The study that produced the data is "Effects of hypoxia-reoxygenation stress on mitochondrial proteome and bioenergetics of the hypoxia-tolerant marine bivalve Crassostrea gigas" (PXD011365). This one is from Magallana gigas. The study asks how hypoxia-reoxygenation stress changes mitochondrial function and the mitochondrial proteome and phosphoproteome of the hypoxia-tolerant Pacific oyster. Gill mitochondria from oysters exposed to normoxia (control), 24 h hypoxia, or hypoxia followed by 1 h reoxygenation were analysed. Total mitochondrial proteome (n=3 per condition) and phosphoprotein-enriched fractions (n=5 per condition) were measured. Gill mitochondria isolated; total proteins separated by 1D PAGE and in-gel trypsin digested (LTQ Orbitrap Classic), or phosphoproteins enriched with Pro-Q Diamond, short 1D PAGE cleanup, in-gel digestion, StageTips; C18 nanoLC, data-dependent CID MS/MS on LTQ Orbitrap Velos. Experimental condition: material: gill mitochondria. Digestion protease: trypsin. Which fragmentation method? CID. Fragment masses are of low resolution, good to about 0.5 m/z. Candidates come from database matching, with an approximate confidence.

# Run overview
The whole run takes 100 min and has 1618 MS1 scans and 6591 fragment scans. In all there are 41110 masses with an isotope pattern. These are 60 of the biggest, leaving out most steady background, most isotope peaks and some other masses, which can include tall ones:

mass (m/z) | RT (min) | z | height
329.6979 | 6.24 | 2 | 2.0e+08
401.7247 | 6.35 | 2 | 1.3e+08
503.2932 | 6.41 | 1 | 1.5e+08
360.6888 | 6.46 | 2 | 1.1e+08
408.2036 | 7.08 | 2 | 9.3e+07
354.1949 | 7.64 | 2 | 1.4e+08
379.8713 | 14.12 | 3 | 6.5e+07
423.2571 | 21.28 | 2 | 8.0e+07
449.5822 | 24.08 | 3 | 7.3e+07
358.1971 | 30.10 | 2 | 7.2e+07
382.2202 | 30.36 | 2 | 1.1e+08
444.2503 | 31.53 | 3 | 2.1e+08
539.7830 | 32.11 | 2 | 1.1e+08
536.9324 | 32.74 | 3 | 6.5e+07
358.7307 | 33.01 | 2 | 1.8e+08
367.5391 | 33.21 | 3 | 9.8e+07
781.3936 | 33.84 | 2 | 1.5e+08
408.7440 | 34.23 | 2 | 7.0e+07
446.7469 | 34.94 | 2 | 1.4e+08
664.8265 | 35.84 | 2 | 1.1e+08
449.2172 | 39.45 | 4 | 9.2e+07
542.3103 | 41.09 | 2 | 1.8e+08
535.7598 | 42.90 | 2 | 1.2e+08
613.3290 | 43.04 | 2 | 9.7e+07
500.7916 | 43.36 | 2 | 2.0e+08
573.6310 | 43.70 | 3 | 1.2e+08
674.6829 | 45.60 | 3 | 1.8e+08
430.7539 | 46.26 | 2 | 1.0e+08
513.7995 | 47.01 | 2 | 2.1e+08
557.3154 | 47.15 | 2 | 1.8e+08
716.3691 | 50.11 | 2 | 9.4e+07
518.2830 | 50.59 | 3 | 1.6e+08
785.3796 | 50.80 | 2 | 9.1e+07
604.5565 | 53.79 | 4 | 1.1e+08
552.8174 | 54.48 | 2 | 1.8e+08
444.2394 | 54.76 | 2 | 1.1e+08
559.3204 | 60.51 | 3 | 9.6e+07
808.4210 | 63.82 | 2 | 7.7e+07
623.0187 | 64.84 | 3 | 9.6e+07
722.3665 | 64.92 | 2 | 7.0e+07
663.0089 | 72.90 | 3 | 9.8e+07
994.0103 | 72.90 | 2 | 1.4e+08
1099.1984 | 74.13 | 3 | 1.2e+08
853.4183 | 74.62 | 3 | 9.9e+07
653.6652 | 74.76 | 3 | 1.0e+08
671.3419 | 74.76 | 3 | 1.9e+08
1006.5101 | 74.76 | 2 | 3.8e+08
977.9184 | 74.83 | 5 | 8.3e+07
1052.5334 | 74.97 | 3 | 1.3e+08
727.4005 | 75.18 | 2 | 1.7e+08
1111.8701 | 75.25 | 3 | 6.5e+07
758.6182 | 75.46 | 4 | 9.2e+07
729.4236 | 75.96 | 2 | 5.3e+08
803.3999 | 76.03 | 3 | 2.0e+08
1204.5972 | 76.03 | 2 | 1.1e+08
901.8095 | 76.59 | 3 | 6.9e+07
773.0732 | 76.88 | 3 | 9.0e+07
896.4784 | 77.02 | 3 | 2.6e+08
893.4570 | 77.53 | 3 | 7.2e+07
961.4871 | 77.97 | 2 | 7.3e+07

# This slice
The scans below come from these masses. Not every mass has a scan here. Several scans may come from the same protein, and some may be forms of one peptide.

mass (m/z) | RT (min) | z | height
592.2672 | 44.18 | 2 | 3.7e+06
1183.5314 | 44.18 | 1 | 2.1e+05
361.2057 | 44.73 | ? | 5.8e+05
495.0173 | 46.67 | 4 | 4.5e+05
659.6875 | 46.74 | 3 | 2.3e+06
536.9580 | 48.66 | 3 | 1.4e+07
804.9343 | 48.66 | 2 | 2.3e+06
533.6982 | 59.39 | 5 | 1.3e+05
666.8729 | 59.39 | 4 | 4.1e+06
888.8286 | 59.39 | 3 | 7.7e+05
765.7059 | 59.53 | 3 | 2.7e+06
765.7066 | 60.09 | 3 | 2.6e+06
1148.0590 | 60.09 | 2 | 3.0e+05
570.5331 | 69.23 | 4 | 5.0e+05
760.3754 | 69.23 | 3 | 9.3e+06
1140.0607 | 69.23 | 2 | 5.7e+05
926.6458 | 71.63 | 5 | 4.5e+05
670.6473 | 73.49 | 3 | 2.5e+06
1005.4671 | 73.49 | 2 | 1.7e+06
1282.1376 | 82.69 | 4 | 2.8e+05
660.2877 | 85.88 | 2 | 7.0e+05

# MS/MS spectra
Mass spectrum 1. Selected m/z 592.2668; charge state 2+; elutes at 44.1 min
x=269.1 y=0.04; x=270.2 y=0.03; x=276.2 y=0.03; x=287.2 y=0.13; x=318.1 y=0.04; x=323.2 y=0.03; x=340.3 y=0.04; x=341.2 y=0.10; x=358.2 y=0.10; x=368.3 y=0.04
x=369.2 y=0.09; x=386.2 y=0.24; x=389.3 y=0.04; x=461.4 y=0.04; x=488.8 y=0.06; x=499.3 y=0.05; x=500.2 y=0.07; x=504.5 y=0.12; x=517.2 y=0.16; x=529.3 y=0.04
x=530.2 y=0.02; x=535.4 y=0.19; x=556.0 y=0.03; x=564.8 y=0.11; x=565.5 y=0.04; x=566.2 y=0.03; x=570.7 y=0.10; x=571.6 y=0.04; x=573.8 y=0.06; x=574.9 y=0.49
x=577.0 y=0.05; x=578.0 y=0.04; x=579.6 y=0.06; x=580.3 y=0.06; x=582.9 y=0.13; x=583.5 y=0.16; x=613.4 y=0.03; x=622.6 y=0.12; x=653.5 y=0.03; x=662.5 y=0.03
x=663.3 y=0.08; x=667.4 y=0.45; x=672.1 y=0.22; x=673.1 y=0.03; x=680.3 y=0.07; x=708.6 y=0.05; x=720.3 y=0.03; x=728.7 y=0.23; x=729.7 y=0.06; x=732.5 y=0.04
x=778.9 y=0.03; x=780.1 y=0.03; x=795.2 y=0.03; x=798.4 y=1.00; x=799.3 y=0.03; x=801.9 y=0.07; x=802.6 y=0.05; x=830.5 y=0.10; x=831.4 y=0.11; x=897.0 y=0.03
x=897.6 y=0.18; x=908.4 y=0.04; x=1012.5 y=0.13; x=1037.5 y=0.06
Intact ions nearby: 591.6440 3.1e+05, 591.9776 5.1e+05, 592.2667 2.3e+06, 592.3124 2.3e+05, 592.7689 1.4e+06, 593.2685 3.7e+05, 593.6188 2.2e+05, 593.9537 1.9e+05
Sequence: GNDVMYDLEK, 99%
Fragment assignments:
x=269.1 y=0.04 b_3-H2O; x=270.2 y=0.03 n/a; x=276.2 y=0.03 y_2; x=287.2 y=0.13 b_3; x=318.1 y=0.04 n/a; x=323.2 y=0.03 n/a; x=340.3 y=0.04 n/a; x=341.2 y=0.10 n/a; x=358.2 y=0.10 a_4; x=368.3 y=0.04 b_4-H2O
x=369.2 y=0.09 b_4-NH3; x=386.2 y=0.24 b_4; x=389.3 y=0.04 y_3; x=461.4 y=0.04 n/a; x=488.8 y=0.06 n/a; x=499.3 y=0.05 b_5-H2O; x=500.2 y=0.07 b_5-NH3; x=504.5 y=0.12 y_4; x=517.2 y=0.16 b_5; x=529.3 y=0.04 n/a
x=530.2 y=0.02 n/a; x=535.4 y=0.19 n/a; x=556.0 y=0.03 n/a; x=564.8 y=0.11 n/a; x=565.5 y=0.04 n/a; x=566.2 y=0.03 n/a; x=570.7 y=0.10 n/a; x=571.6 y=0.04 n/a; x=573.8 y=0.06 n/a; x=574.9 y=0.49 n/a
x=577.0 y=0.05 n/a; x=578.0 y=0.04 n/a; x=579.6 y=0.06 n/a; x=580.3 y=0.06 n/a; x=582.9 y=0.13 n/a; x=583.5 y=0.16 parent-H2O++; x=613.4 y=0.03 n/a; x=622.6 y=0.12 n/a; x=653.5 y=0.03 n/a; x=662.5 y=0.03 n/a
x=663.3 y=0.08 b_6-NH3; x=667.4 y=0.45 y_5; x=672.1 y=0.22 n/a; x=673.1 y=0.03 n/a; x=680.3 y=0.07 b_6; x=708.6 y=0.05 n/a; x=720.3 y=0.03 n/a; x=728.7 y=0.23 n/a; x=729.7 y=0.06 n/a; x=732.5 y=0.04 n/a
x=778.9 y=0.03 n/a; x=780.1 y=0.03 n/a; x=795.2 y=0.03 n/a; x=798.4 y=1.00 y_6; x=799.3 y=0.03 y_6 13C; x=801.9 y=0.07 n/a; x=802.6 y=0.05 n/a; x=830.5 y=0.10 n/a; x=831.4 y=0.11 n/a; x=897.0 y=0.03 n/a
x=897.6 y=0.18 y_7; x=908.4 y=0.04 b_8; x=1012.5 y=0.13 y_8; x=1037.5 y=0.06 b_9

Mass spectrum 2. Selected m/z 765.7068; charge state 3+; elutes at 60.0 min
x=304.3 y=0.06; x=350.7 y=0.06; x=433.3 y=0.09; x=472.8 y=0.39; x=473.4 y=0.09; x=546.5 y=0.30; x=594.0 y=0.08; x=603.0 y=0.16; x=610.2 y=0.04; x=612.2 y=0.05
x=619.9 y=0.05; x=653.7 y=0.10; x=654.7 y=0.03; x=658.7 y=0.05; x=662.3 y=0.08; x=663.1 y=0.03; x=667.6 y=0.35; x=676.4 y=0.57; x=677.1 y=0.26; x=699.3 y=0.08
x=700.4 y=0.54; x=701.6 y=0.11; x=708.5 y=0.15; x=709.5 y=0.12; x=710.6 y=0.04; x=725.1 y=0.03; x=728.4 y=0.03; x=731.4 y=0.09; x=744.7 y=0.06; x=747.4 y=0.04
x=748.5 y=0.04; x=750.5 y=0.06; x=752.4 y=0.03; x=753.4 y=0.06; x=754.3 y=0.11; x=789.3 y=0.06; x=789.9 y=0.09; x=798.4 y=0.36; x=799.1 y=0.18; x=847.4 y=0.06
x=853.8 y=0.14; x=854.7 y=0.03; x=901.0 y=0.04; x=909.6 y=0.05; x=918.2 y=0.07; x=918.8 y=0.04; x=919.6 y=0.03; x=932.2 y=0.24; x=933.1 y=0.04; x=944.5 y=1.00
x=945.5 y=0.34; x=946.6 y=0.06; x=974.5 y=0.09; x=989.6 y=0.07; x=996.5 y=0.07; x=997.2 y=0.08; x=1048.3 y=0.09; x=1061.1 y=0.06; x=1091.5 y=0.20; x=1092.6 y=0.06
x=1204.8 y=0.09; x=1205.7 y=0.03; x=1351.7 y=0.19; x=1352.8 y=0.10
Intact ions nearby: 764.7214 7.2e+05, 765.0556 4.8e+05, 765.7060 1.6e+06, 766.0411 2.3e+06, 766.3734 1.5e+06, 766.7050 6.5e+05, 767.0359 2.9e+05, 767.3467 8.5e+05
Sequence: LRGEVESFASQFPM[Oxidation]PGLEER, 99%
Fragment assignments:
x=304.3 y=0.06 y_2; x=350.7 y=0.06 y_6++; x=433.3 y=0.09 y_3; x=472.8 y=0.39 y_8++; x=473.4 y=0.09 n/a; x=546.5 y=0.30 y_4 or y_9++; x=594.0 y=0.08 b_11-H2O++; x=603.0 y=0.16 b_11++; x=610.2 y=0.04 n/a; x=612.2 y=0.05 n/a
x=619.9 y=0.05 n/a; x=653.7 y=0.10 y_11++; x=654.7 y=0.03 n/a; x=658.7 y=0.05 n/a; x=662.3 y=0.08 n/a; x=663.1 y=0.03 n/a; x=667.6 y=0.35 b_12-H2O++; x=676.4 y=0.57 b_12++; x=677.1 y=0.26 n/a; x=699.3 y=0.08 n/a
x=700.4 y=0.54 y_6; x=701.6 y=0.11 y_6 13C; x=708.5 y=0.15 n/a; x=709.5 y=0.12 n/a; x=710.6 y=0.04 n/a; x=725.1 y=0.03 b_13++; x=728.4 y=0.03 n/a; x=731.4 y=0.09 n/a; x=744.7 y=0.06 n/a; x=747.4 y=0.04 n/a
x=748.5 y=0.04 n/a; x=750.5 y=0.06 n/a; x=752.4 y=0.03 n/a; x=753.4 y=0.06 b_7-H2O; x=754.3 y=0.11 n/a; x=789.3 y=0.06 n/a; x=789.9 y=0.09 n/a; x=798.4 y=0.36 b_14++; x=799.1 y=0.18 n/a; x=847.4 y=0.06 y_7
x=853.8 y=0.14 n/a; x=854.7 y=0.03 n/a; x=901.0 y=0.04 n/a; x=909.6 y=0.05 n/a; x=918.2 y=0.07 n/a; x=918.8 y=0.04 n/a; x=919.6 y=0.03 n/a; x=932.2 y=0.24 b_17++; x=933.1 y=0.04 n/a; x=944.5 y=1.00 y_8
x=945.5 y=0.34 y_8 13C; x=946.6 y=0.06 n/a; x=974.5 y=0.09 n/a; x=989.6 y=0.07 b_9; x=996.5 y=0.07 b_18++; x=997.2 y=0.08 n/a; x=1048.3 y=0.09 n/a; x=1061.1 y=0.06 b_19++; x=1091.5 y=0.20 y_9; x=1092.6 y=0.06 y_9 13C
x=1204.8 y=0.09 b_11; x=1205.7 y=0.03 b_11 13C; x=1351.7 y=0.19 b_12; x=1352.8 y=0.10 b_12 13C

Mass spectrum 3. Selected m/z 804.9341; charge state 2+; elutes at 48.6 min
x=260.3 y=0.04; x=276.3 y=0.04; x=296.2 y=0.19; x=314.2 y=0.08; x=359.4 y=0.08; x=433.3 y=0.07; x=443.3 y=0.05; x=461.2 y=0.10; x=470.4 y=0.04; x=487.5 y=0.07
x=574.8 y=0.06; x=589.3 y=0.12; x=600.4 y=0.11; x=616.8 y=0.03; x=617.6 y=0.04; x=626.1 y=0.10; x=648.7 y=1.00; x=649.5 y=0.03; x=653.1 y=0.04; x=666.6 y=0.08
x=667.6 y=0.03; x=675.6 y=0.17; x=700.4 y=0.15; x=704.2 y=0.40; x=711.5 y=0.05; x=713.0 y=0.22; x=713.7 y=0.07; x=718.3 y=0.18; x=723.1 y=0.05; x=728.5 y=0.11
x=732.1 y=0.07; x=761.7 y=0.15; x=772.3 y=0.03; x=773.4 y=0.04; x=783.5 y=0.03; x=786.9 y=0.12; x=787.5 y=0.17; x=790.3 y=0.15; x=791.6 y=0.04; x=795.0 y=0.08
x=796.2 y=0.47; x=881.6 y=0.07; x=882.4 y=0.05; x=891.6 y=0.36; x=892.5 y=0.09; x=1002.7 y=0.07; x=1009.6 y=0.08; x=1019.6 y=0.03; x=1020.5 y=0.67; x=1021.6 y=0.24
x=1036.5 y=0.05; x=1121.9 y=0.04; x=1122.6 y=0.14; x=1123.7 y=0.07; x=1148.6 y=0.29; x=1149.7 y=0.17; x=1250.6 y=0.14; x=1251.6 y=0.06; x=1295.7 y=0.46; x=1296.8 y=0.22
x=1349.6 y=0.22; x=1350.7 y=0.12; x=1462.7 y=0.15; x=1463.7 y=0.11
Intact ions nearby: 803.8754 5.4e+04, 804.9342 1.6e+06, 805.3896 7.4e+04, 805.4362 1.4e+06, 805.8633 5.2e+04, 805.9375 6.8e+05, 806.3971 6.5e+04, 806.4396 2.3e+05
Sequence: SPEFKEYQLQVIK, 99%
Fragment assignments:
x=260.3 y=0.04 y_2; x=276.3 y=0.04 n/a; x=296.2 y=0.19 b_3-H2O; x=314.2 y=0.08 b_3; x=359.4 y=0.08 y_3; x=433.3 y=0.07 a_4; x=443.3 y=0.05 b_4-H2O; x=461.2 y=0.10 b_4; x=470.4 y=0.04 y_4-NH3; x=487.5 y=0.07 y_4
x=574.8 y=0.06 y_9++; x=589.3 y=0.12 b_5; x=600.4 y=0.11 y_5; x=616.8 y=0.03 n/a; x=617.6 y=0.04 n/a; x=626.1 y=0.10 b_10++; x=648.7 y=1.00 y_10++; x=649.5 y=0.03 n/a; x=653.1 y=0.04 n/a; x=666.6 y=0.08 n/a
x=667.6 y=0.03 n/a; x=675.6 y=0.17 b_11++; x=700.4 y=0.15 b_6-H2O; x=704.2 y=0.40 n/a; x=711.5 y=0.05 y_6-NH3; x=713.0 y=0.22 y_11++; x=713.7 y=0.07 n/a; x=718.3 y=0.18 b_6; x=723.1 y=0.05 n/a; x=728.5 y=0.11 y_6
x=732.1 y=0.07 n/a; x=761.7 y=0.15 y_12++; x=772.3 y=0.03 n/a; x=773.4 y=0.04 n/a; x=783.5 y=0.03 n/a; x=786.9 y=0.12 n/a; x=787.5 y=0.17 n/a; x=790.3 y=0.15 n/a; x=791.6 y=0.04 n/a; x=795.0 y=0.08 n/a
x=796.2 y=0.47 parent-H2O++; x=881.6 y=0.07 b_7; x=882.4 y=0.05 b_7 13C; x=891.6 y=0.36 y_7; x=892.5 y=0.09 y_7 13C; x=1002.7 y=0.07 y_8-H2O; x=1009.6 y=0.08 n/a; x=1019.6 y=0.03 n/a; x=1020.5 y=0.67 y_8; x=1021.6 y=0.24 y_8 13C
x=1036.5 y=0.05 n/a; x=1121.9 y=0.04 n/a; x=1122.6 y=0.14 b_9; x=1123.7 y=0.07 b_9 13C; x=1148.6 y=0.29 y_9; x=1149.7 y=0.17 y_9 13C; x=1250.6 y=0.14 b_10; x=1251.6 y=0.06 b_10 13C; x=1295.7 y=0.46 y_10; x=1296.8 y=0.22 y_10 13C
x=1349.6 y=0.22 b_11; x=1350.7 y=0.12 b_11 13C; x=1462.7 y=0.15 b_12; x=1463.7 y=0.11 b_12 13C

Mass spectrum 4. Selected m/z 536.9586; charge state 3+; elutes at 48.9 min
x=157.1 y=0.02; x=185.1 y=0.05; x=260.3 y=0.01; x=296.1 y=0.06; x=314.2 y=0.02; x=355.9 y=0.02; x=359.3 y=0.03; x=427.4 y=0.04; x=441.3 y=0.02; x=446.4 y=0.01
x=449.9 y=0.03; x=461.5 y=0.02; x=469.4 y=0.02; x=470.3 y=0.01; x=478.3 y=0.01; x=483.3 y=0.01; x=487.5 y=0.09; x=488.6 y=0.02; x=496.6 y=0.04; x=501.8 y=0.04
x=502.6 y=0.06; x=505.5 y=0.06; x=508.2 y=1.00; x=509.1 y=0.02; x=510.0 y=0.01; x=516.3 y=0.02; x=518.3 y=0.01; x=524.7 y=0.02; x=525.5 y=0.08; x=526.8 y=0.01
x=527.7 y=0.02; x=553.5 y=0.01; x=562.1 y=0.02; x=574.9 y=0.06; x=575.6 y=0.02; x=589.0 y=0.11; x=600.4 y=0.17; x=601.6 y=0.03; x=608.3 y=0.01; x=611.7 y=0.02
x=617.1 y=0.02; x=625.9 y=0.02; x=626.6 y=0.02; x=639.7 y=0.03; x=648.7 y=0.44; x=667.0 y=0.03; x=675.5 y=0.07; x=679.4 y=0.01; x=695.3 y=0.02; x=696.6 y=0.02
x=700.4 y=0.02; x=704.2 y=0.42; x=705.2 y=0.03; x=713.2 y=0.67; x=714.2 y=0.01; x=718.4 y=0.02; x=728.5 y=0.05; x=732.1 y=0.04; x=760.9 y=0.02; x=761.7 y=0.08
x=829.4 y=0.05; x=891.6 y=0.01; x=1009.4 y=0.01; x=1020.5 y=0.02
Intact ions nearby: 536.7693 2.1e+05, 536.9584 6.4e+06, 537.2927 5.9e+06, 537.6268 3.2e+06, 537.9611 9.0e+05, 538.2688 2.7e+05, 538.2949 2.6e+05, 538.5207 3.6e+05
Same neutral mass as scan 3, in a different charge state and at about the same time. Shared peaks include that scan's y_3, y_4, y_5, y_6, y_9++, y_10++, y_11++ and y_12++.
Sequence: SPEFKEYQLQVIK, 99%
Fragment assignments:
x=157.1 y=0.02 n/a; x=185.1 y=0.05 b_2; x=260.3 y=0.01 n/a; x=296.1 y=0.06 b_3-H2O; x=314.2 y=0.02 b_3; x=355.9 y=0.02 n/a; x=359.3 y=0.03 y_3; x=427.4 y=0.04 n/a; x=441.3 y=0.02 b_7++; x=446.4 y=0.01 n/a
x=449.9 y=0.03 n/a; x=461.5 y=0.02 n/a; x=469.4 y=0.02 n/a; x=470.3 y=0.01 n/a; x=478.3 y=0.01 n/a; x=483.3 y=0.01 n/a; x=487.5 y=0.09 y_4; x=488.6 y=0.02 y_4 13C; x=496.6 y=0.04 n/a; x=501.8 y=0.04 n/a
x=502.6 y=0.06 n/a; x=505.5 y=0.06 b_8++; x=508.2 y=1.00 y_12+++; x=509.1 y=0.02 n/a; x=510.0 y=0.01 n/a; x=516.3 y=0.02 n/a; x=518.3 y=0.01 n/a; x=524.7 y=0.02 n/a; x=525.5 y=0.08 n/a; x=526.8 y=0.01 n/a
x=527.7 y=0.02 n/a; x=553.5 y=0.01 n/a; x=562.1 y=0.02 n/a; x=574.9 y=0.06 y_9++; x=575.6 y=0.02 n/a; x=589.0 y=0.11 b_5; x=600.4 y=0.17 y_5; x=601.6 y=0.03 y_5 13C; x=608.3 y=0.01 n/a; x=611.7 y=0.02 n/a
x=617.1 y=0.02 n/a; x=625.9 y=0.02 n/a; x=626.6 y=0.02 n/a; x=639.7 y=0.03 n/a; x=648.7 y=0.44 y_10++; x=667.0 y=0.03 n/a; x=675.5 y=0.07 b_11++; x=679.4 y=0.01 n/a; x=695.3 y=0.02 n/a; x=696.6 y=0.02 n/a
x=700.4 y=0.02 n/a; x=704.2 y=0.42 n/a; x=705.2 y=0.03 n/a; x=713.2 y=0.67 y_11++; x=714.2 y=0.01 n/a; x=718.4 y=0.02 b_6; x=728.5 y=0.05 y_6; x=732.1 y=0.04 b_12++; x=760.9 y=0.02 n/a; x=761.7 y=0.08 y_12++
x=829.4 y=0.05 n/a; x=891.6 y=0.01 n/a; x=1009.4 y=0.01 n/a; x=1020.5 y=0.02 n/a

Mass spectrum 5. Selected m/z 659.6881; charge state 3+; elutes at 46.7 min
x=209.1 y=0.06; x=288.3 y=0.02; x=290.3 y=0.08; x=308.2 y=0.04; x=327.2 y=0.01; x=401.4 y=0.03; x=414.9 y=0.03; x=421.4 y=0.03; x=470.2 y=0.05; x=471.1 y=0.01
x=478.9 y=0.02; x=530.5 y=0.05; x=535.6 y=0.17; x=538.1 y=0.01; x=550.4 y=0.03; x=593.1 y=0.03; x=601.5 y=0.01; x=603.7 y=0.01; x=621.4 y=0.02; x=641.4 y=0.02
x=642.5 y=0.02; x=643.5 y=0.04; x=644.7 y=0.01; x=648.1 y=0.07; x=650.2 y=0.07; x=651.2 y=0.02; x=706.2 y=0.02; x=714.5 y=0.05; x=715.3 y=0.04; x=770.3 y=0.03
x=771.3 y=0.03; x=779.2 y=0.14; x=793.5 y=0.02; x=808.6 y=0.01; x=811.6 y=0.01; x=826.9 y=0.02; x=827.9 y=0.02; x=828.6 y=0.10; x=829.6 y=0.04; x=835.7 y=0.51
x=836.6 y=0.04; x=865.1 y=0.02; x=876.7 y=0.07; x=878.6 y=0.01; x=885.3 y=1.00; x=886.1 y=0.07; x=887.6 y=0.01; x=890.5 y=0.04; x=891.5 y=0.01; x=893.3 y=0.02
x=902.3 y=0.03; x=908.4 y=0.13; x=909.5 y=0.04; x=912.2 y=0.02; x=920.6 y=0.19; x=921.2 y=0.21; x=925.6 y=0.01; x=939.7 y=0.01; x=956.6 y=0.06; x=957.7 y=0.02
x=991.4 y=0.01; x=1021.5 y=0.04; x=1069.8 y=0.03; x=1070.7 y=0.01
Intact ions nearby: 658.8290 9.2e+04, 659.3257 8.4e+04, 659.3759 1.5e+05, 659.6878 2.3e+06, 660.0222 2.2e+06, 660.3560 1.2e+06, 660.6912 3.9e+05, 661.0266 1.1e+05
Sequence: HAVIENEDIQGQINKLR, 99%
Fragment assignments:
x=209.1 y=0.06 b_2; x=288.3 y=0.02 y_2; x=290.3 y=0.08 b_3-H2O; x=308.2 y=0.04 b_3; x=327.2 y=0.01 n/a; x=401.4 y=0.03 n/a; x=414.9 y=0.03 y_7++; x=421.4 y=0.03 b_4; x=470.2 y=0.05 n/a; x=471.1 y=0.01 n/a
x=478.9 y=0.02 y_8++; x=530.5 y=0.05 y_4; x=535.6 y=0.17 y_9++; x=538.1 y=0.01 n/a; x=550.4 y=0.03 b_5; x=593.1 y=0.03 y_10++; x=601.5 y=0.01 n/a; x=603.7 y=0.01 n/a; x=621.4 y=0.02 n/a; x=641.4 y=0.02 n/a
x=642.5 y=0.02 n/a; x=643.5 y=0.04 y_5; x=644.7 y=0.01 y_5 13C; x=648.1 y=0.07 n/a; x=650.2 y=0.07 n/a; x=651.2 y=0.02 n/a; x=706.2 y=0.02 n/a; x=714.5 y=0.05 y_12++; x=715.3 y=0.04 n/a; x=770.3 y=0.03 n/a
x=771.3 y=0.03 n/a; x=779.2 y=0.14 y_13++; x=793.5 y=0.02 n/a; x=808.6 y=0.01 n/a; x=811.6 y=0.01 n/a; x=826.9 y=0.02 n/a; x=827.9 y=0.02 n/a; x=828.6 y=0.10 y_7; x=829.6 y=0.04 y_7 13C; x=835.7 y=0.51 y_14++
x=836.6 y=0.04 n/a; x=865.1 y=0.02 n/a; x=876.7 y=0.07 n/a; x=878.6 y=0.01 n/a; x=885.3 y=1.00 y_15++; x=886.1 y=0.07 n/a; x=887.6 y=0.01 n/a; x=890.5 y=0.04 b_8-H2O; x=891.5 y=0.01 b_8-H2O 13C; x=893.3 y=0.02 n/a
x=902.3 y=0.03 b_16++; x=908.4 y=0.13 b_8; x=909.5 y=0.04 b_8 13C; x=912.2 y=0.02 n/a; x=920.6 y=0.19 y_16++; x=921.2 y=0.21 n/a; x=925.6 y=0.01 n/a; x=939.7 y=0.01 n/a; x=956.6 y=0.06 y_8; x=957.7 y=0.02 y_8 13C
x=991.4 y=0.01 n/a; x=1021.5 y=0.04 b_9; x=1069.8 y=0.03 y_9; x=1070.7 y=0.01 y_9 13C

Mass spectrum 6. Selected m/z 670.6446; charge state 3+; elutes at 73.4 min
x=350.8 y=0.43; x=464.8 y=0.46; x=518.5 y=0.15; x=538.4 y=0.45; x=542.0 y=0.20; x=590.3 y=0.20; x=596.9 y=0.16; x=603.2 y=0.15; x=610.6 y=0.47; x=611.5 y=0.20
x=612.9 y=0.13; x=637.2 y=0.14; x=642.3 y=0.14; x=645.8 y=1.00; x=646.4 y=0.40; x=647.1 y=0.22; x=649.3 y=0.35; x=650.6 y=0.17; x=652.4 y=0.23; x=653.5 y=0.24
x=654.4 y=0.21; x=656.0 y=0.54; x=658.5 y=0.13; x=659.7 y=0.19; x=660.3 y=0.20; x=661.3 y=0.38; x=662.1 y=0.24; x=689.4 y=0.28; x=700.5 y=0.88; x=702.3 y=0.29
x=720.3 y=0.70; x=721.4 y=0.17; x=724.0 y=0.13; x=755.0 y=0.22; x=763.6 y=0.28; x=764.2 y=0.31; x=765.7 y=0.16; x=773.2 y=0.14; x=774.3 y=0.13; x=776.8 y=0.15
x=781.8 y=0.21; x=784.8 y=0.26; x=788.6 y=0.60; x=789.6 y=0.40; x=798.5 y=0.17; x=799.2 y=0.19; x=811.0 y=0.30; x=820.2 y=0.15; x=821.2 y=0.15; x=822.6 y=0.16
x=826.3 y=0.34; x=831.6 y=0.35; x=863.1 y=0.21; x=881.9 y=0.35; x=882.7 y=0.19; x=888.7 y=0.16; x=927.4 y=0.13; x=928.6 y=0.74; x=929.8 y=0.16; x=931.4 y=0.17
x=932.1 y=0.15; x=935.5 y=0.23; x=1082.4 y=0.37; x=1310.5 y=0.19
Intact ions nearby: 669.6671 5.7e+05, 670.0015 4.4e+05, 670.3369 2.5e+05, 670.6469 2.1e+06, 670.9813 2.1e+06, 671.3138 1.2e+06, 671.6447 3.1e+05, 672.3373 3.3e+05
Compared with scan 2, the neutral mass is about 285.19 Da lighter. Recurring here: scan 2's y_6 and y_6++. Moved by the same mass, divided by the ion's charge: that scan's b_14++ to 656.0 (b_12++ here).
Sequence: GEVESFASQFPMPGLEER, 99%
Fragment assignments:
x=350.8 y=0.43 y_6++; x=464.8 y=0.46 y_8++; x=518.5 y=0.15 n/a; x=538.4 y=0.45 y_9++; x=542.0 y=0.20 b_10++; x=590.3 y=0.20 b_11++; x=596.9 y=0.16 n/a; x=603.2 y=0.15 y_5; x=610.6 y=0.47 n/a; x=611.5 y=0.20 n/a
x=612.9 y=0.13 n/a; x=637.2 y=0.14 n/a; x=642.3 y=0.14 n/a; x=645.8 y=1.00 y_11++; x=646.4 y=0.40 n/a; x=647.1 y=0.22 n/a; x=649.3 y=0.35 b_6; x=650.6 y=0.17 n/a; x=652.4 y=0.23 n/a; x=653.5 y=0.24 n/a
x=654.4 y=0.21 n/a; x=656.0 y=0.54 b_12++; x=658.5 y=0.13 n/a; x=659.7 y=0.19 n/a; x=660.3 y=0.20 n/a; x=661.3 y=0.38 n/a; x=662.1 y=0.24 n/a; x=689.4 y=0.28 n/a; x=700.5 y=0.88 y_6; x=702.3 y=0.29 b_7-H2O
x=720.3 y=0.70 b_7; x=721.4 y=0.17 b_7 13C; x=724.0 y=0.13 b_14-H2O++; x=755.0 y=0.22 y_13++; x=763.6 y=0.28 n/a; x=764.2 y=0.31 n/a; x=765.7 y=0.16 n/a; x=773.2 y=0.14 n/a; x=774.3 y=0.13 n/a; x=776.8 y=0.15 n/a
x=781.8 y=0.21 n/a; x=784.8 y=0.26 n/a; x=788.6 y=0.60 n/a; x=789.6 y=0.40 n/a; x=798.5 y=0.17 y_14++; x=799.2 y=0.19 n/a; x=811.0 y=0.30 n/a; x=820.2 y=0.15 n/a; x=821.2 y=0.15 n/a; x=822.6 y=0.16 n/a
x=826.3 y=0.34 n/a; x=831.6 y=0.35 y_7; x=863.1 y=0.21 y_15++; x=881.9 y=0.35 n/a; x=882.7 y=0.19 n/a; x=888.7 y=0.16 n/a; x=927.4 y=0.13 n/a; x=928.6 y=0.74 y_8; x=929.8 y=0.16 n/a; x=931.4 y=0.17 n/a
x=932.1 y=0.15 n/a; x=935.5 y=0.23 b_9; x=1082.4 y=0.37 b_10; x=1310.5 y=0.19 b_12

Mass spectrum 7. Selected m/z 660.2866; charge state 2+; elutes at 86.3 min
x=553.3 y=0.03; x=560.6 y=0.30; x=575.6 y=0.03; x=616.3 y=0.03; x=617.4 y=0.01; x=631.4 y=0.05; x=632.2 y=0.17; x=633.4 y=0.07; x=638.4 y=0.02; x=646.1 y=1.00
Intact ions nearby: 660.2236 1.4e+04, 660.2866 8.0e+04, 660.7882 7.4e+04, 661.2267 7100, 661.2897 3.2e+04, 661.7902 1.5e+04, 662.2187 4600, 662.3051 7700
Sequence: unidentified

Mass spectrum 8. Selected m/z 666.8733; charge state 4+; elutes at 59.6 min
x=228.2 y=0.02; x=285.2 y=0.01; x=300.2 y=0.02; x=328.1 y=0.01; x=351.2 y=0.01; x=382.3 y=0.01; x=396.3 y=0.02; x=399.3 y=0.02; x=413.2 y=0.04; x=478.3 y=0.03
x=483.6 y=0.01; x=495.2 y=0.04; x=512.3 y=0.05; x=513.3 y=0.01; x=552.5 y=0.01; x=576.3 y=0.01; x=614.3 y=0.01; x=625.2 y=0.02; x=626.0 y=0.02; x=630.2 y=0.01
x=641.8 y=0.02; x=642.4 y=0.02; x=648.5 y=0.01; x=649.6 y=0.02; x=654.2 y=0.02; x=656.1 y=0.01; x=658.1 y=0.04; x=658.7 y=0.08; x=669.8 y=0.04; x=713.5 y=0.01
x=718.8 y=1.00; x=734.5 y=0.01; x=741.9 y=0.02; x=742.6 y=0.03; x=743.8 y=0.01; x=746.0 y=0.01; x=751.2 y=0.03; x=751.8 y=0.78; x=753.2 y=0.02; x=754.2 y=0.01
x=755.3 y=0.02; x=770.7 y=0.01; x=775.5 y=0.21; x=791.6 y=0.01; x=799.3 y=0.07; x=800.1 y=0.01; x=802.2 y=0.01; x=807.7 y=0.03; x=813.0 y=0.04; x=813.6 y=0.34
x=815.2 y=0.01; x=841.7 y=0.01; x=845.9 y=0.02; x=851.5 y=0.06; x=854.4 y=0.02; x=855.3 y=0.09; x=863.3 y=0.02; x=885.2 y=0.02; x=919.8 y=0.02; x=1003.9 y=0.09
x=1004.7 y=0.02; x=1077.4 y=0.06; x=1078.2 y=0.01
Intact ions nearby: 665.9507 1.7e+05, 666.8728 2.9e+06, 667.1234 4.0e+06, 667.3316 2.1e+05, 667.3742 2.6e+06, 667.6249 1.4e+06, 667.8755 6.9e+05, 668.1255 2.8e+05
Sequence: INNAVFPALQGGPHQHQIGALAVALK, 99%
Fragment assignments:
x=228.2 y=0.02 n/a; x=285.2 y=0.01 n/a; x=300.2 y=0.02 n/a; x=328.1 y=0.01 n/a; x=351.2 y=0.01 n/a; x=382.3 y=0.01 n/a; x=396.3 y=0.02 n/a; x=399.3 y=0.02 n/a; x=413.2 y=0.04 b_4; x=478.3 y=0.03 n/a
x=483.6 y=0.01 n/a; x=495.2 y=0.04 n/a; x=512.3 y=0.05 b_5; x=513.3 y=0.01 b_5 13C; x=552.5 y=0.01 n/a; x=576.3 y=0.01 n/a; x=614.3 y=0.01 n/a; x=625.2 y=0.02 y_12++; x=626.0 y=0.02 n/a; x=630.2 y=0.01 n/a
x=641.8 y=0.02 n/a; x=642.4 y=0.02 b_6-NH3; x=648.5 y=0.01 n/a; x=649.6 y=0.02 n/a; x=654.2 y=0.02 n/a; x=656.1 y=0.01 n/a; x=658.1 y=0.04 n/a; x=658.7 y=0.08 n/a; x=669.8 y=0.04 n/a; x=713.5 y=0.01 n/a
x=718.8 y=1.00 y_21+++; x=734.5 y=0.01 n/a; x=741.9 y=0.02 n/a; x=742.6 y=0.03 y_8; x=743.8 y=0.01 n/a; x=746.0 y=0.01 n/a; x=751.2 y=0.03 n/a; x=751.8 y=0.78 y_22+++; x=753.2 y=0.02 n/a; x=754.2 y=0.01 n/a
x=755.3 y=0.02 n/a; x=770.7 y=0.01 n/a; x=775.5 y=0.21 y_23+++; x=791.6 y=0.01 n/a; x=799.3 y=0.07 n/a; x=800.1 y=0.01 n/a; x=802.2 y=0.01 n/a; x=807.7 y=0.03 n/a; x=813.0 y=0.04 n/a; x=813.6 y=0.34 y_24+++
x=815.2 y=0.01 n/a; x=841.7 y=0.01 n/a; x=845.9 y=0.02 n/a; x=851.5 y=0.06 n/a; x=854.4 y=0.02 n/a; x=855.3 y=0.09 n/a; x=863.3 y=0.02 y_17++; x=885.2 y=0.02 n/a; x=919.8 y=0.02 n/a; x=1003.9 y=0.09 y_20++
x=1004.7 y=0.02 n/a; x=1077.4 y=0.06 y_21++; x=1078.2 y=0.01 n/a

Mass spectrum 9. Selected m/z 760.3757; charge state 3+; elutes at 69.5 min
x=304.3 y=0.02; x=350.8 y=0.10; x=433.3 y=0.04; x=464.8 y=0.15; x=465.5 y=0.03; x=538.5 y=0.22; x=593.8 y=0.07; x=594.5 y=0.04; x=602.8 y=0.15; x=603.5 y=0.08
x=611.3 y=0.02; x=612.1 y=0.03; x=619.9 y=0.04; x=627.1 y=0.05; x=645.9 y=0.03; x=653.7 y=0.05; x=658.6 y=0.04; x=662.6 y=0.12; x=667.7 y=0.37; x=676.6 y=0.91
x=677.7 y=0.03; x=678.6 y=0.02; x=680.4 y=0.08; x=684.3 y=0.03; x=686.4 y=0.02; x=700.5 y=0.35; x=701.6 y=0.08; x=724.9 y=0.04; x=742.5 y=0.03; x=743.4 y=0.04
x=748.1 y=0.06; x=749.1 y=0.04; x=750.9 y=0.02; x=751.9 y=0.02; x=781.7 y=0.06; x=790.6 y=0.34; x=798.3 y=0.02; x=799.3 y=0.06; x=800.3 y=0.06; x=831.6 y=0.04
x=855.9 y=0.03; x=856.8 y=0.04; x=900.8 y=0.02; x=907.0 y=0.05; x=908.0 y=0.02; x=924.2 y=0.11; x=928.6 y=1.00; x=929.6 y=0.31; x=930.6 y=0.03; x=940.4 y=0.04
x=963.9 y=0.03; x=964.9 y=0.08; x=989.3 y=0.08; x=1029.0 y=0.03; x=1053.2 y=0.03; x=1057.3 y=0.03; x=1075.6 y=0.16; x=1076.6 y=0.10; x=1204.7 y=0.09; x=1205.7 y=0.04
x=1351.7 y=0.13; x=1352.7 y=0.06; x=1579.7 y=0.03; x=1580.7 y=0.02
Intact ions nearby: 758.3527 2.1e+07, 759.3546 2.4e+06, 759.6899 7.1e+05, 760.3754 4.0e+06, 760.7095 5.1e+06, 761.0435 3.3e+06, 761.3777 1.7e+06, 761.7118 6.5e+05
Against scan 2, the neutral mass is about 15.99 Da lighter. The peaks in common include that scan's b_11, b_12, b_12++, b_13++, y_2, y_3, y_6 and y_6++. Moved by the same mass, divided by the ion's charge: that scan's b_14++ to 790.6, b_17++ to 924.2, b_19++ to 1053.2, y_7 to 831.6, y_8 to 928.6.
Sequence: LRGEVESFASQFPMPGLEER, 99%
Fragment assignments:
x=304.3 y=0.02 y_2; x=350.8 y=0.10 y_6++; x=433.3 y=0.04 y_3; x=464.8 y=0.15 y_8++; x=465.5 y=0.03 n/a; x=538.5 y=0.22 n/a; x=593.8 y=0.07 n/a; x=594.5 y=0.04 n/a; x=602.8 y=0.15 n/a; x=603.5 y=0.08 y_5
x=611.3 y=0.02 n/a; x=612.1 y=0.03 n/a; x=619.9 y=0.04 n/a; x=627.1 y=0.05 n/a; x=645.9 y=0.03 y_11++; x=653.7 y=0.05 n/a; x=658.6 y=0.04 n/a; x=662.6 y=0.12 n/a; x=667.7 y=0.37 b_12-H2O++; x=676.6 y=0.91 b_12++
x=677.7 y=0.03 n/a; x=678.6 y=0.02 n/a; x=680.4 y=0.08 n/a; x=684.3 y=0.03 b_6; x=686.4 y=0.02 n/a; x=700.5 y=0.35 y_6; x=701.6 y=0.08 y_6 13C; x=724.9 y=0.04 b_13++; x=742.5 y=0.03 n/a; x=743.4 y=0.04 n/a
x=748.1 y=0.06 n/a; x=749.1 y=0.04 n/a; x=750.9 y=0.02 n/a; x=751.9 y=0.02 n/a; x=781.7 y=0.06 n/a; x=790.6 y=0.34 b_14++; x=798.3 y=0.02 y_14++; x=799.3 y=0.06 n/a; x=800.3 y=0.06 n/a; x=831.6 y=0.04 y_7
x=855.9 y=0.03 n/a; x=856.8 y=0.04 n/a; x=900.8 y=0.02 n/a; x=907.0 y=0.05 n/a; x=908.0 y=0.02 n/a; x=924.2 y=0.11 b_17++; x=928.6 y=1.00 y_8; x=929.6 y=0.31 y_8 13C; x=930.6 y=0.03 n/a; x=940.4 y=0.04 n/a
x=963.9 y=0.03 n/a; x=964.9 y=0.08 n/a; x=989.3 y=0.08 n/a; x=1029.0 y=0.03 n/a; x=1053.2 y=0.03 b_19++; x=1057.3 y=0.03 n/a; x=1075.6 y=0.16 y_9; x=1076.6 y=0.10 n/a; x=1204.7 y=0.09 b_11; x=1205.7 y=0.04 b_11 13C
x=1351.7 y=0.13 b_12; x=1352.7 y=0.06 b_12 13C; x=1579.7 y=0.03 b_14; x=1580.7 y=0.02 b_14 13C

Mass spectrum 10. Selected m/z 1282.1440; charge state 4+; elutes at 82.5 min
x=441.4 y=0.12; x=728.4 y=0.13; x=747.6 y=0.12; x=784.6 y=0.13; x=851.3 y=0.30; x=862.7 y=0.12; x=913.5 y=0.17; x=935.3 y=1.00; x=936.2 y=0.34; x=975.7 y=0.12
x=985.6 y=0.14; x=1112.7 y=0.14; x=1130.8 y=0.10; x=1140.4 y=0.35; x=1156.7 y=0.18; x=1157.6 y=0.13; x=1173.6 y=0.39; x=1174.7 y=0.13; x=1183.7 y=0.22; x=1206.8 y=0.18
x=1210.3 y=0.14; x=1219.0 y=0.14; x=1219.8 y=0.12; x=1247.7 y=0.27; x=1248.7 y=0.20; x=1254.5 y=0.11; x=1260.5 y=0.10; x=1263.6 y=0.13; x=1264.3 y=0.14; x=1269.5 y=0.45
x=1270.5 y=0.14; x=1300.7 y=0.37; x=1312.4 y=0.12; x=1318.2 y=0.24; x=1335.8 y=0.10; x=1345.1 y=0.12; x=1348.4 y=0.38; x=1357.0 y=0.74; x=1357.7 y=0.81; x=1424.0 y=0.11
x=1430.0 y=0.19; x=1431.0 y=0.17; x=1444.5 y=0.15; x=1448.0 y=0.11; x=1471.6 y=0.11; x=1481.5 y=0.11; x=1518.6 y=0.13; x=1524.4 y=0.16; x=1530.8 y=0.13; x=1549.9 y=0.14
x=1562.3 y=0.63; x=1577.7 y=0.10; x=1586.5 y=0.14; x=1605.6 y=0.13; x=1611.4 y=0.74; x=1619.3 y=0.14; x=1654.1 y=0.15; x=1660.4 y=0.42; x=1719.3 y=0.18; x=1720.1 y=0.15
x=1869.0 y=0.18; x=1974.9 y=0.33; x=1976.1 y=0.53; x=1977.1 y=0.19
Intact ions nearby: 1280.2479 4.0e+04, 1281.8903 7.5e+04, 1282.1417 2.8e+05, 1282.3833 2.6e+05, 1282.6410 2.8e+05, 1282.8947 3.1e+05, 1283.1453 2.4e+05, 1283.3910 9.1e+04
Sequence: unidentified

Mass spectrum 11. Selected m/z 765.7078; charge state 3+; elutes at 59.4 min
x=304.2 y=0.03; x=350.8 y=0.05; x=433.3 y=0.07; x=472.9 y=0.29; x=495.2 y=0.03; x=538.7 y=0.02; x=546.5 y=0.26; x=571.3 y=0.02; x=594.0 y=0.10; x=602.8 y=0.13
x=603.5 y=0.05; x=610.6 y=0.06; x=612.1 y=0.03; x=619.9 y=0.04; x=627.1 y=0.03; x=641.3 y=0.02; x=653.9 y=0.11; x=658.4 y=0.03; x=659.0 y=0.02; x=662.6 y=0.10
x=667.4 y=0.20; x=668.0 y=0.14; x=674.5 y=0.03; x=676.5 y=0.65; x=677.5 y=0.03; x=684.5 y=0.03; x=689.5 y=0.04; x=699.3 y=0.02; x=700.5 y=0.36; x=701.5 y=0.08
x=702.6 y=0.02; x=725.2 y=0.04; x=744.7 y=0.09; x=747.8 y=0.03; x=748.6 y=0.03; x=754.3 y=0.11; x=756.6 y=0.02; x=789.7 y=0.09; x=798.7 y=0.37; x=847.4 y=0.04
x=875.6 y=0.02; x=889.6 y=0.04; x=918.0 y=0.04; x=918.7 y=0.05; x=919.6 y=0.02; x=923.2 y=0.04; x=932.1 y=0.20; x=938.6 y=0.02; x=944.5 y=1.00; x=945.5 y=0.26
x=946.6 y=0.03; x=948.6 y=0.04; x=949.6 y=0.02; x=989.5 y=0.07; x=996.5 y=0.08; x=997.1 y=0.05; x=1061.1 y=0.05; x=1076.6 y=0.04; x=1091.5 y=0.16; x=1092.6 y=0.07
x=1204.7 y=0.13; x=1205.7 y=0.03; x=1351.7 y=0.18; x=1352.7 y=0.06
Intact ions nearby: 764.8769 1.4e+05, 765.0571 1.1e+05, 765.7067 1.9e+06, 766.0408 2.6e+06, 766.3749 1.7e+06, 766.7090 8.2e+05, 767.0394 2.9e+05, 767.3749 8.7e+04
Same precursor as scan 2. Recurring here: scan 2's y_3, y_6, y_6++, y_7, y_8, y_8++, y_9 and y_11++.
Sequence: LRGEVESFASQFPM[Oxidation]PGLEER, 99%
Fragment assignments:
x=304.2 y=0.03 y_2; x=350.8 y=0.05 y_6++; x=433.3 y=0.07 y_3; x=472.9 y=0.29 y_8++; x=495.2 y=0.03 n/a; x=538.7 y=0.02 n/a; x=546.5 y=0.26 y_9++; x=571.3 y=0.02 n/a; x=594.0 y=0.10 b_11-H2O++; x=602.8 y=0.13 b_11++
x=603.5 y=0.05 n/a; x=610.6 y=0.06 n/a; x=612.1 y=0.03 n/a; x=619.9 y=0.04 n/a; x=627.1 y=0.03 n/a; x=641.3 y=0.02 n/a; x=653.9 y=0.11 y_11++; x=658.4 y=0.03 n/a; x=659.0 y=0.02 n/a; x=662.6 y=0.10 n/a
x=667.4 y=0.20 b_6-NH3 or b_12-H2O++; x=668.0 y=0.14 n/a; x=674.5 y=0.03 n/a; x=676.5 y=0.65 b_12++; x=677.5 y=0.03 n/a; x=684.5 y=0.03 b_6; x=689.5 y=0.04 y_12++; x=699.3 y=0.02 n/a; x=700.5 y=0.36 y_6; x=701.5 y=0.08 y_6 13C
x=702.6 y=0.02 n/a; x=725.2 y=0.04 n/a; x=744.7 y=0.09 n/a; x=747.8 y=0.03 n/a; x=748.6 y=0.03 n/a; x=754.3 y=0.11 n/a; x=756.6 y=0.02 n/a; x=789.7 y=0.09 b_14-H2O++; x=798.7 y=0.37 b_14++; x=847.4 y=0.04 y_7
x=875.6 y=0.02 b_16++; x=889.6 y=0.04 n/a; x=918.0 y=0.04 n/a; x=918.7 y=0.05 n/a; x=919.6 y=0.02 n/a; x=923.2 y=0.04 n/a; x=932.1 y=0.20 b_17++; x=938.6 y=0.02 n/a; x=944.5 y=1.00 y_8; x=945.5 y=0.26 y_8 13C
x=946.6 y=0.03 n/a; x=948.6 y=0.04 n/a; x=949.6 y=0.02 n/a; x=989.5 y=0.07 b_9; x=996.5 y=0.08 b_18++; x=997.1 y=0.05 n/a; x=1061.1 y=0.05 b_19++; x=1076.6 y=0.04 b_10; x=1091.5 y=0.16 y_9; x=1092.6 y=0.07 y_9 13C
x=1204.7 y=0.13 b_11; x=1205.7 y=0.03 b_11 13C; x=1351.7 y=0.18 b_12; x=1352.7 y=0.06 b_12 13C

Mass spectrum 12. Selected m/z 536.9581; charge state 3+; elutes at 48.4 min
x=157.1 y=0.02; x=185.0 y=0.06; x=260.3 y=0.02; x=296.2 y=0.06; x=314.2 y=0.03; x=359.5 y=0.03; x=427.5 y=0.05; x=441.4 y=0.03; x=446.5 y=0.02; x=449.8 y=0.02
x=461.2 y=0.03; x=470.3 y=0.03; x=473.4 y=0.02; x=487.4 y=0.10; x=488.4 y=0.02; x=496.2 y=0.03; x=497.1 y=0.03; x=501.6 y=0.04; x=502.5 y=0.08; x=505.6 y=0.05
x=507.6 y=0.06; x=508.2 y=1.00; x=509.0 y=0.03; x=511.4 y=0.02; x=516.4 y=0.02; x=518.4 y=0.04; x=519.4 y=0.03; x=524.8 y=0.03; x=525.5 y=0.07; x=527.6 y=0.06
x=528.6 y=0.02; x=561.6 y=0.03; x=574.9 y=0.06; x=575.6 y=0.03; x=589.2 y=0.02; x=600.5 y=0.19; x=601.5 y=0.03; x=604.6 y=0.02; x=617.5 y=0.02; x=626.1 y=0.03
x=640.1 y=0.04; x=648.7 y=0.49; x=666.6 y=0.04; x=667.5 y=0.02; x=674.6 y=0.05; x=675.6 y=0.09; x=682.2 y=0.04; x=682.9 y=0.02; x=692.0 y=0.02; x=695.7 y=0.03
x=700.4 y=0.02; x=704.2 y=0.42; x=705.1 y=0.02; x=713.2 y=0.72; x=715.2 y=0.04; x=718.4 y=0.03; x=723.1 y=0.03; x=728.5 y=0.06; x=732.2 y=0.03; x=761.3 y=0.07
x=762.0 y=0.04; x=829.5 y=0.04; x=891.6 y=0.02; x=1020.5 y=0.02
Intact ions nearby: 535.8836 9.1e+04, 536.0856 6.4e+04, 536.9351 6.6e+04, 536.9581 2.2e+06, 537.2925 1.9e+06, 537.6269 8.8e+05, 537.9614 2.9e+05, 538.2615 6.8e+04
Same neutral mass as scan 3, in a different charge state and at about the same time. The peaks in common include scan 3's y_4, y_5, y_6, y_7, y_8, y_9++, y_10++ and y_11++.
Sequence: SPEFKEYQLQVIK, 99%
Fragment assignments:
x=157.1 y=0.02 n/a; x=185.0 y=0.06 b_2; x=260.3 y=0.02 n/a; x=296.2 y=0.06 b_3-H2O; x=314.2 y=0.03 b_3; x=359.5 y=0.03 n/a; x=427.5 y=0.05 n/a; x=441.4 y=0.03 b_7++; x=446.5 y=0.02 y_7++; x=449.8 y=0.02 n/a
x=461.2 y=0.03 b_4; x=470.3 y=0.03 n/a; x=473.4 y=0.02 n/a; x=487.4 y=0.10 y_4; x=488.4 y=0.02 y_4 13C; x=496.2 y=0.03 n/a; x=497.1 y=0.03 n/a; x=501.6 y=0.04 n/a; x=502.5 y=0.08 n/a; x=505.6 y=0.05 n/a
x=507.6 y=0.06 n/a; x=508.2 y=1.00 y_12+++; x=509.0 y=0.03 n/a; x=511.4 y=0.02 n/a; x=516.4 y=0.02 n/a; x=518.4 y=0.04 n/a; x=519.4 y=0.03 n/a; x=524.8 y=0.03 n/a; x=525.5 y=0.07 n/a; x=527.6 y=0.06 n/a
x=528.6 y=0.02 n/a; x=561.6 y=0.03 n/a; x=574.9 y=0.06 y_9++; x=575.6 y=0.03 n/a; x=589.2 y=0.02 b_5; x=600.5 y=0.19 y_5; x=601.5 y=0.03 y_5 13C; x=604.6 y=0.02 n/a; x=617.5 y=0.02 n/a; x=626.1 y=0.03 n/a
x=640.1 y=0.04 n/a; x=648.7 y=0.49 y_10++; x=666.6 y=0.04 n/a; x=667.5 y=0.02 n/a; x=674.6 y=0.05 n/a; x=675.6 y=0.09 b_11++; x=682.2 y=0.04 n/a; x=682.9 y=0.02 n/a; x=692.0 y=0.02 n/a; x=695.7 y=0.03 n/a
x=700.4 y=0.02 n/a; x=704.2 y=0.42 y_11-H2O++; x=705.1 y=0.02 n/a; x=713.2 y=0.72 y_11++; x=715.2 y=0.04 n/a; x=718.4 y=0.03 b_6; x=723.1 y=0.03 n/a; x=728.5 y=0.06 y_6; x=732.2 y=0.03 n/a; x=761.3 y=0.07 n/a
x=762.0 y=0.04 n/a; x=829.5 y=0.04 n/a; x=891.6 y=0.02 y_7; x=1020.5 y=0.02 y_8

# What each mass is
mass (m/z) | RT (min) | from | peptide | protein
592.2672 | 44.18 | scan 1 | GNDVMYDLEK | Serine hydroxymethyltransferase (K1QCY0)
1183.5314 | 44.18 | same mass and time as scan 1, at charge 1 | GNDVMYDLEK | Serine hydroxymethyltransferase (K1QCY0)
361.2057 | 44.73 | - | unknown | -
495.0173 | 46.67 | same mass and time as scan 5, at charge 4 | HAVIENEDIQGQINKLR | Serine hydroxymethyltransferase (K1QCY0)
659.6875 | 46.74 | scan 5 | HAVIENEDIQGQINKLR | Serine hydroxymethyltransferase (K1QCY0)
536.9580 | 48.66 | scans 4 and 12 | SPEFKEYQLQVIK | Serine hydroxymethyltransferase (K1QCY0)
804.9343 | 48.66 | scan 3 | SPEFKEYQLQVIK | Serine hydroxymethyltransferase (K1QCY0)
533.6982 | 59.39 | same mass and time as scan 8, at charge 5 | INNAVFPALQGGPHQHQIGALAVALK | Serine hydroxymethyltransferase (K1QCY0)
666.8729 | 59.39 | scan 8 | INNAVFPALQGGPHQHQIGALAVALK | Serine hydroxymethyltransferase (K1QCY0)
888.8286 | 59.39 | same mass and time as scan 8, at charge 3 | INNAVFPALQGGPHQHQIGALAVALK | Serine hydroxymethyltransferase (K1QCY0)
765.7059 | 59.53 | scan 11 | LRGEVESFASQFPM[Oxidation]PGLEER | Serine hydroxymethyltransferase (K1QCY0)
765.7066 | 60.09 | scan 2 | LRGEVESFASQFPM[Oxidation]PGLEER | Serine hydroxymethyltransferase (K1QCY0)
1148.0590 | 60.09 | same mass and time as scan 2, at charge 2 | LRGEVESFASQFPM[Oxidation]PGLEER | Serine hydroxymethyltransferase (K1QCY0)
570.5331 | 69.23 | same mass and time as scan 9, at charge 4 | LRGEVESFASQFPMPGLEER | Serine hydroxymethyltransferase (K1QCY0)
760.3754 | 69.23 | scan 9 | LRGEVESFASQFPMPGLEER | Serine hydroxymethyltransferase (K1QCY0)
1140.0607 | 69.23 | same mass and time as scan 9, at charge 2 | LRGEVESFASQFPMPGLEER | Serine hydroxymethyltransferase (K1QCY0)
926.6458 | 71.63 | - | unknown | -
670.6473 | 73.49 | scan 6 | GEVESFASQFPMPGLEER | Serine hydroxymethyltransferase (K1QCY0)
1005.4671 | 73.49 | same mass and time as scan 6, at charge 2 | GEVESFASQFPMPGLEER | Serine hydroxymethyltransferase (K1QCY0)
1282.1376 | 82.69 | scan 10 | unknown | -
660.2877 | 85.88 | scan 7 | unknown | -

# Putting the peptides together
- Scans 1, 2, 3, 4, 5, 6, 8, 9, 11 and 12: 6 peptides of Serine hydroxymethyltransferase (CGI_10008707, K1QCY0, Magallana gigas). These scans cover residues 289-298, 300-325, 329-341 and 455-489 of its 489 residues.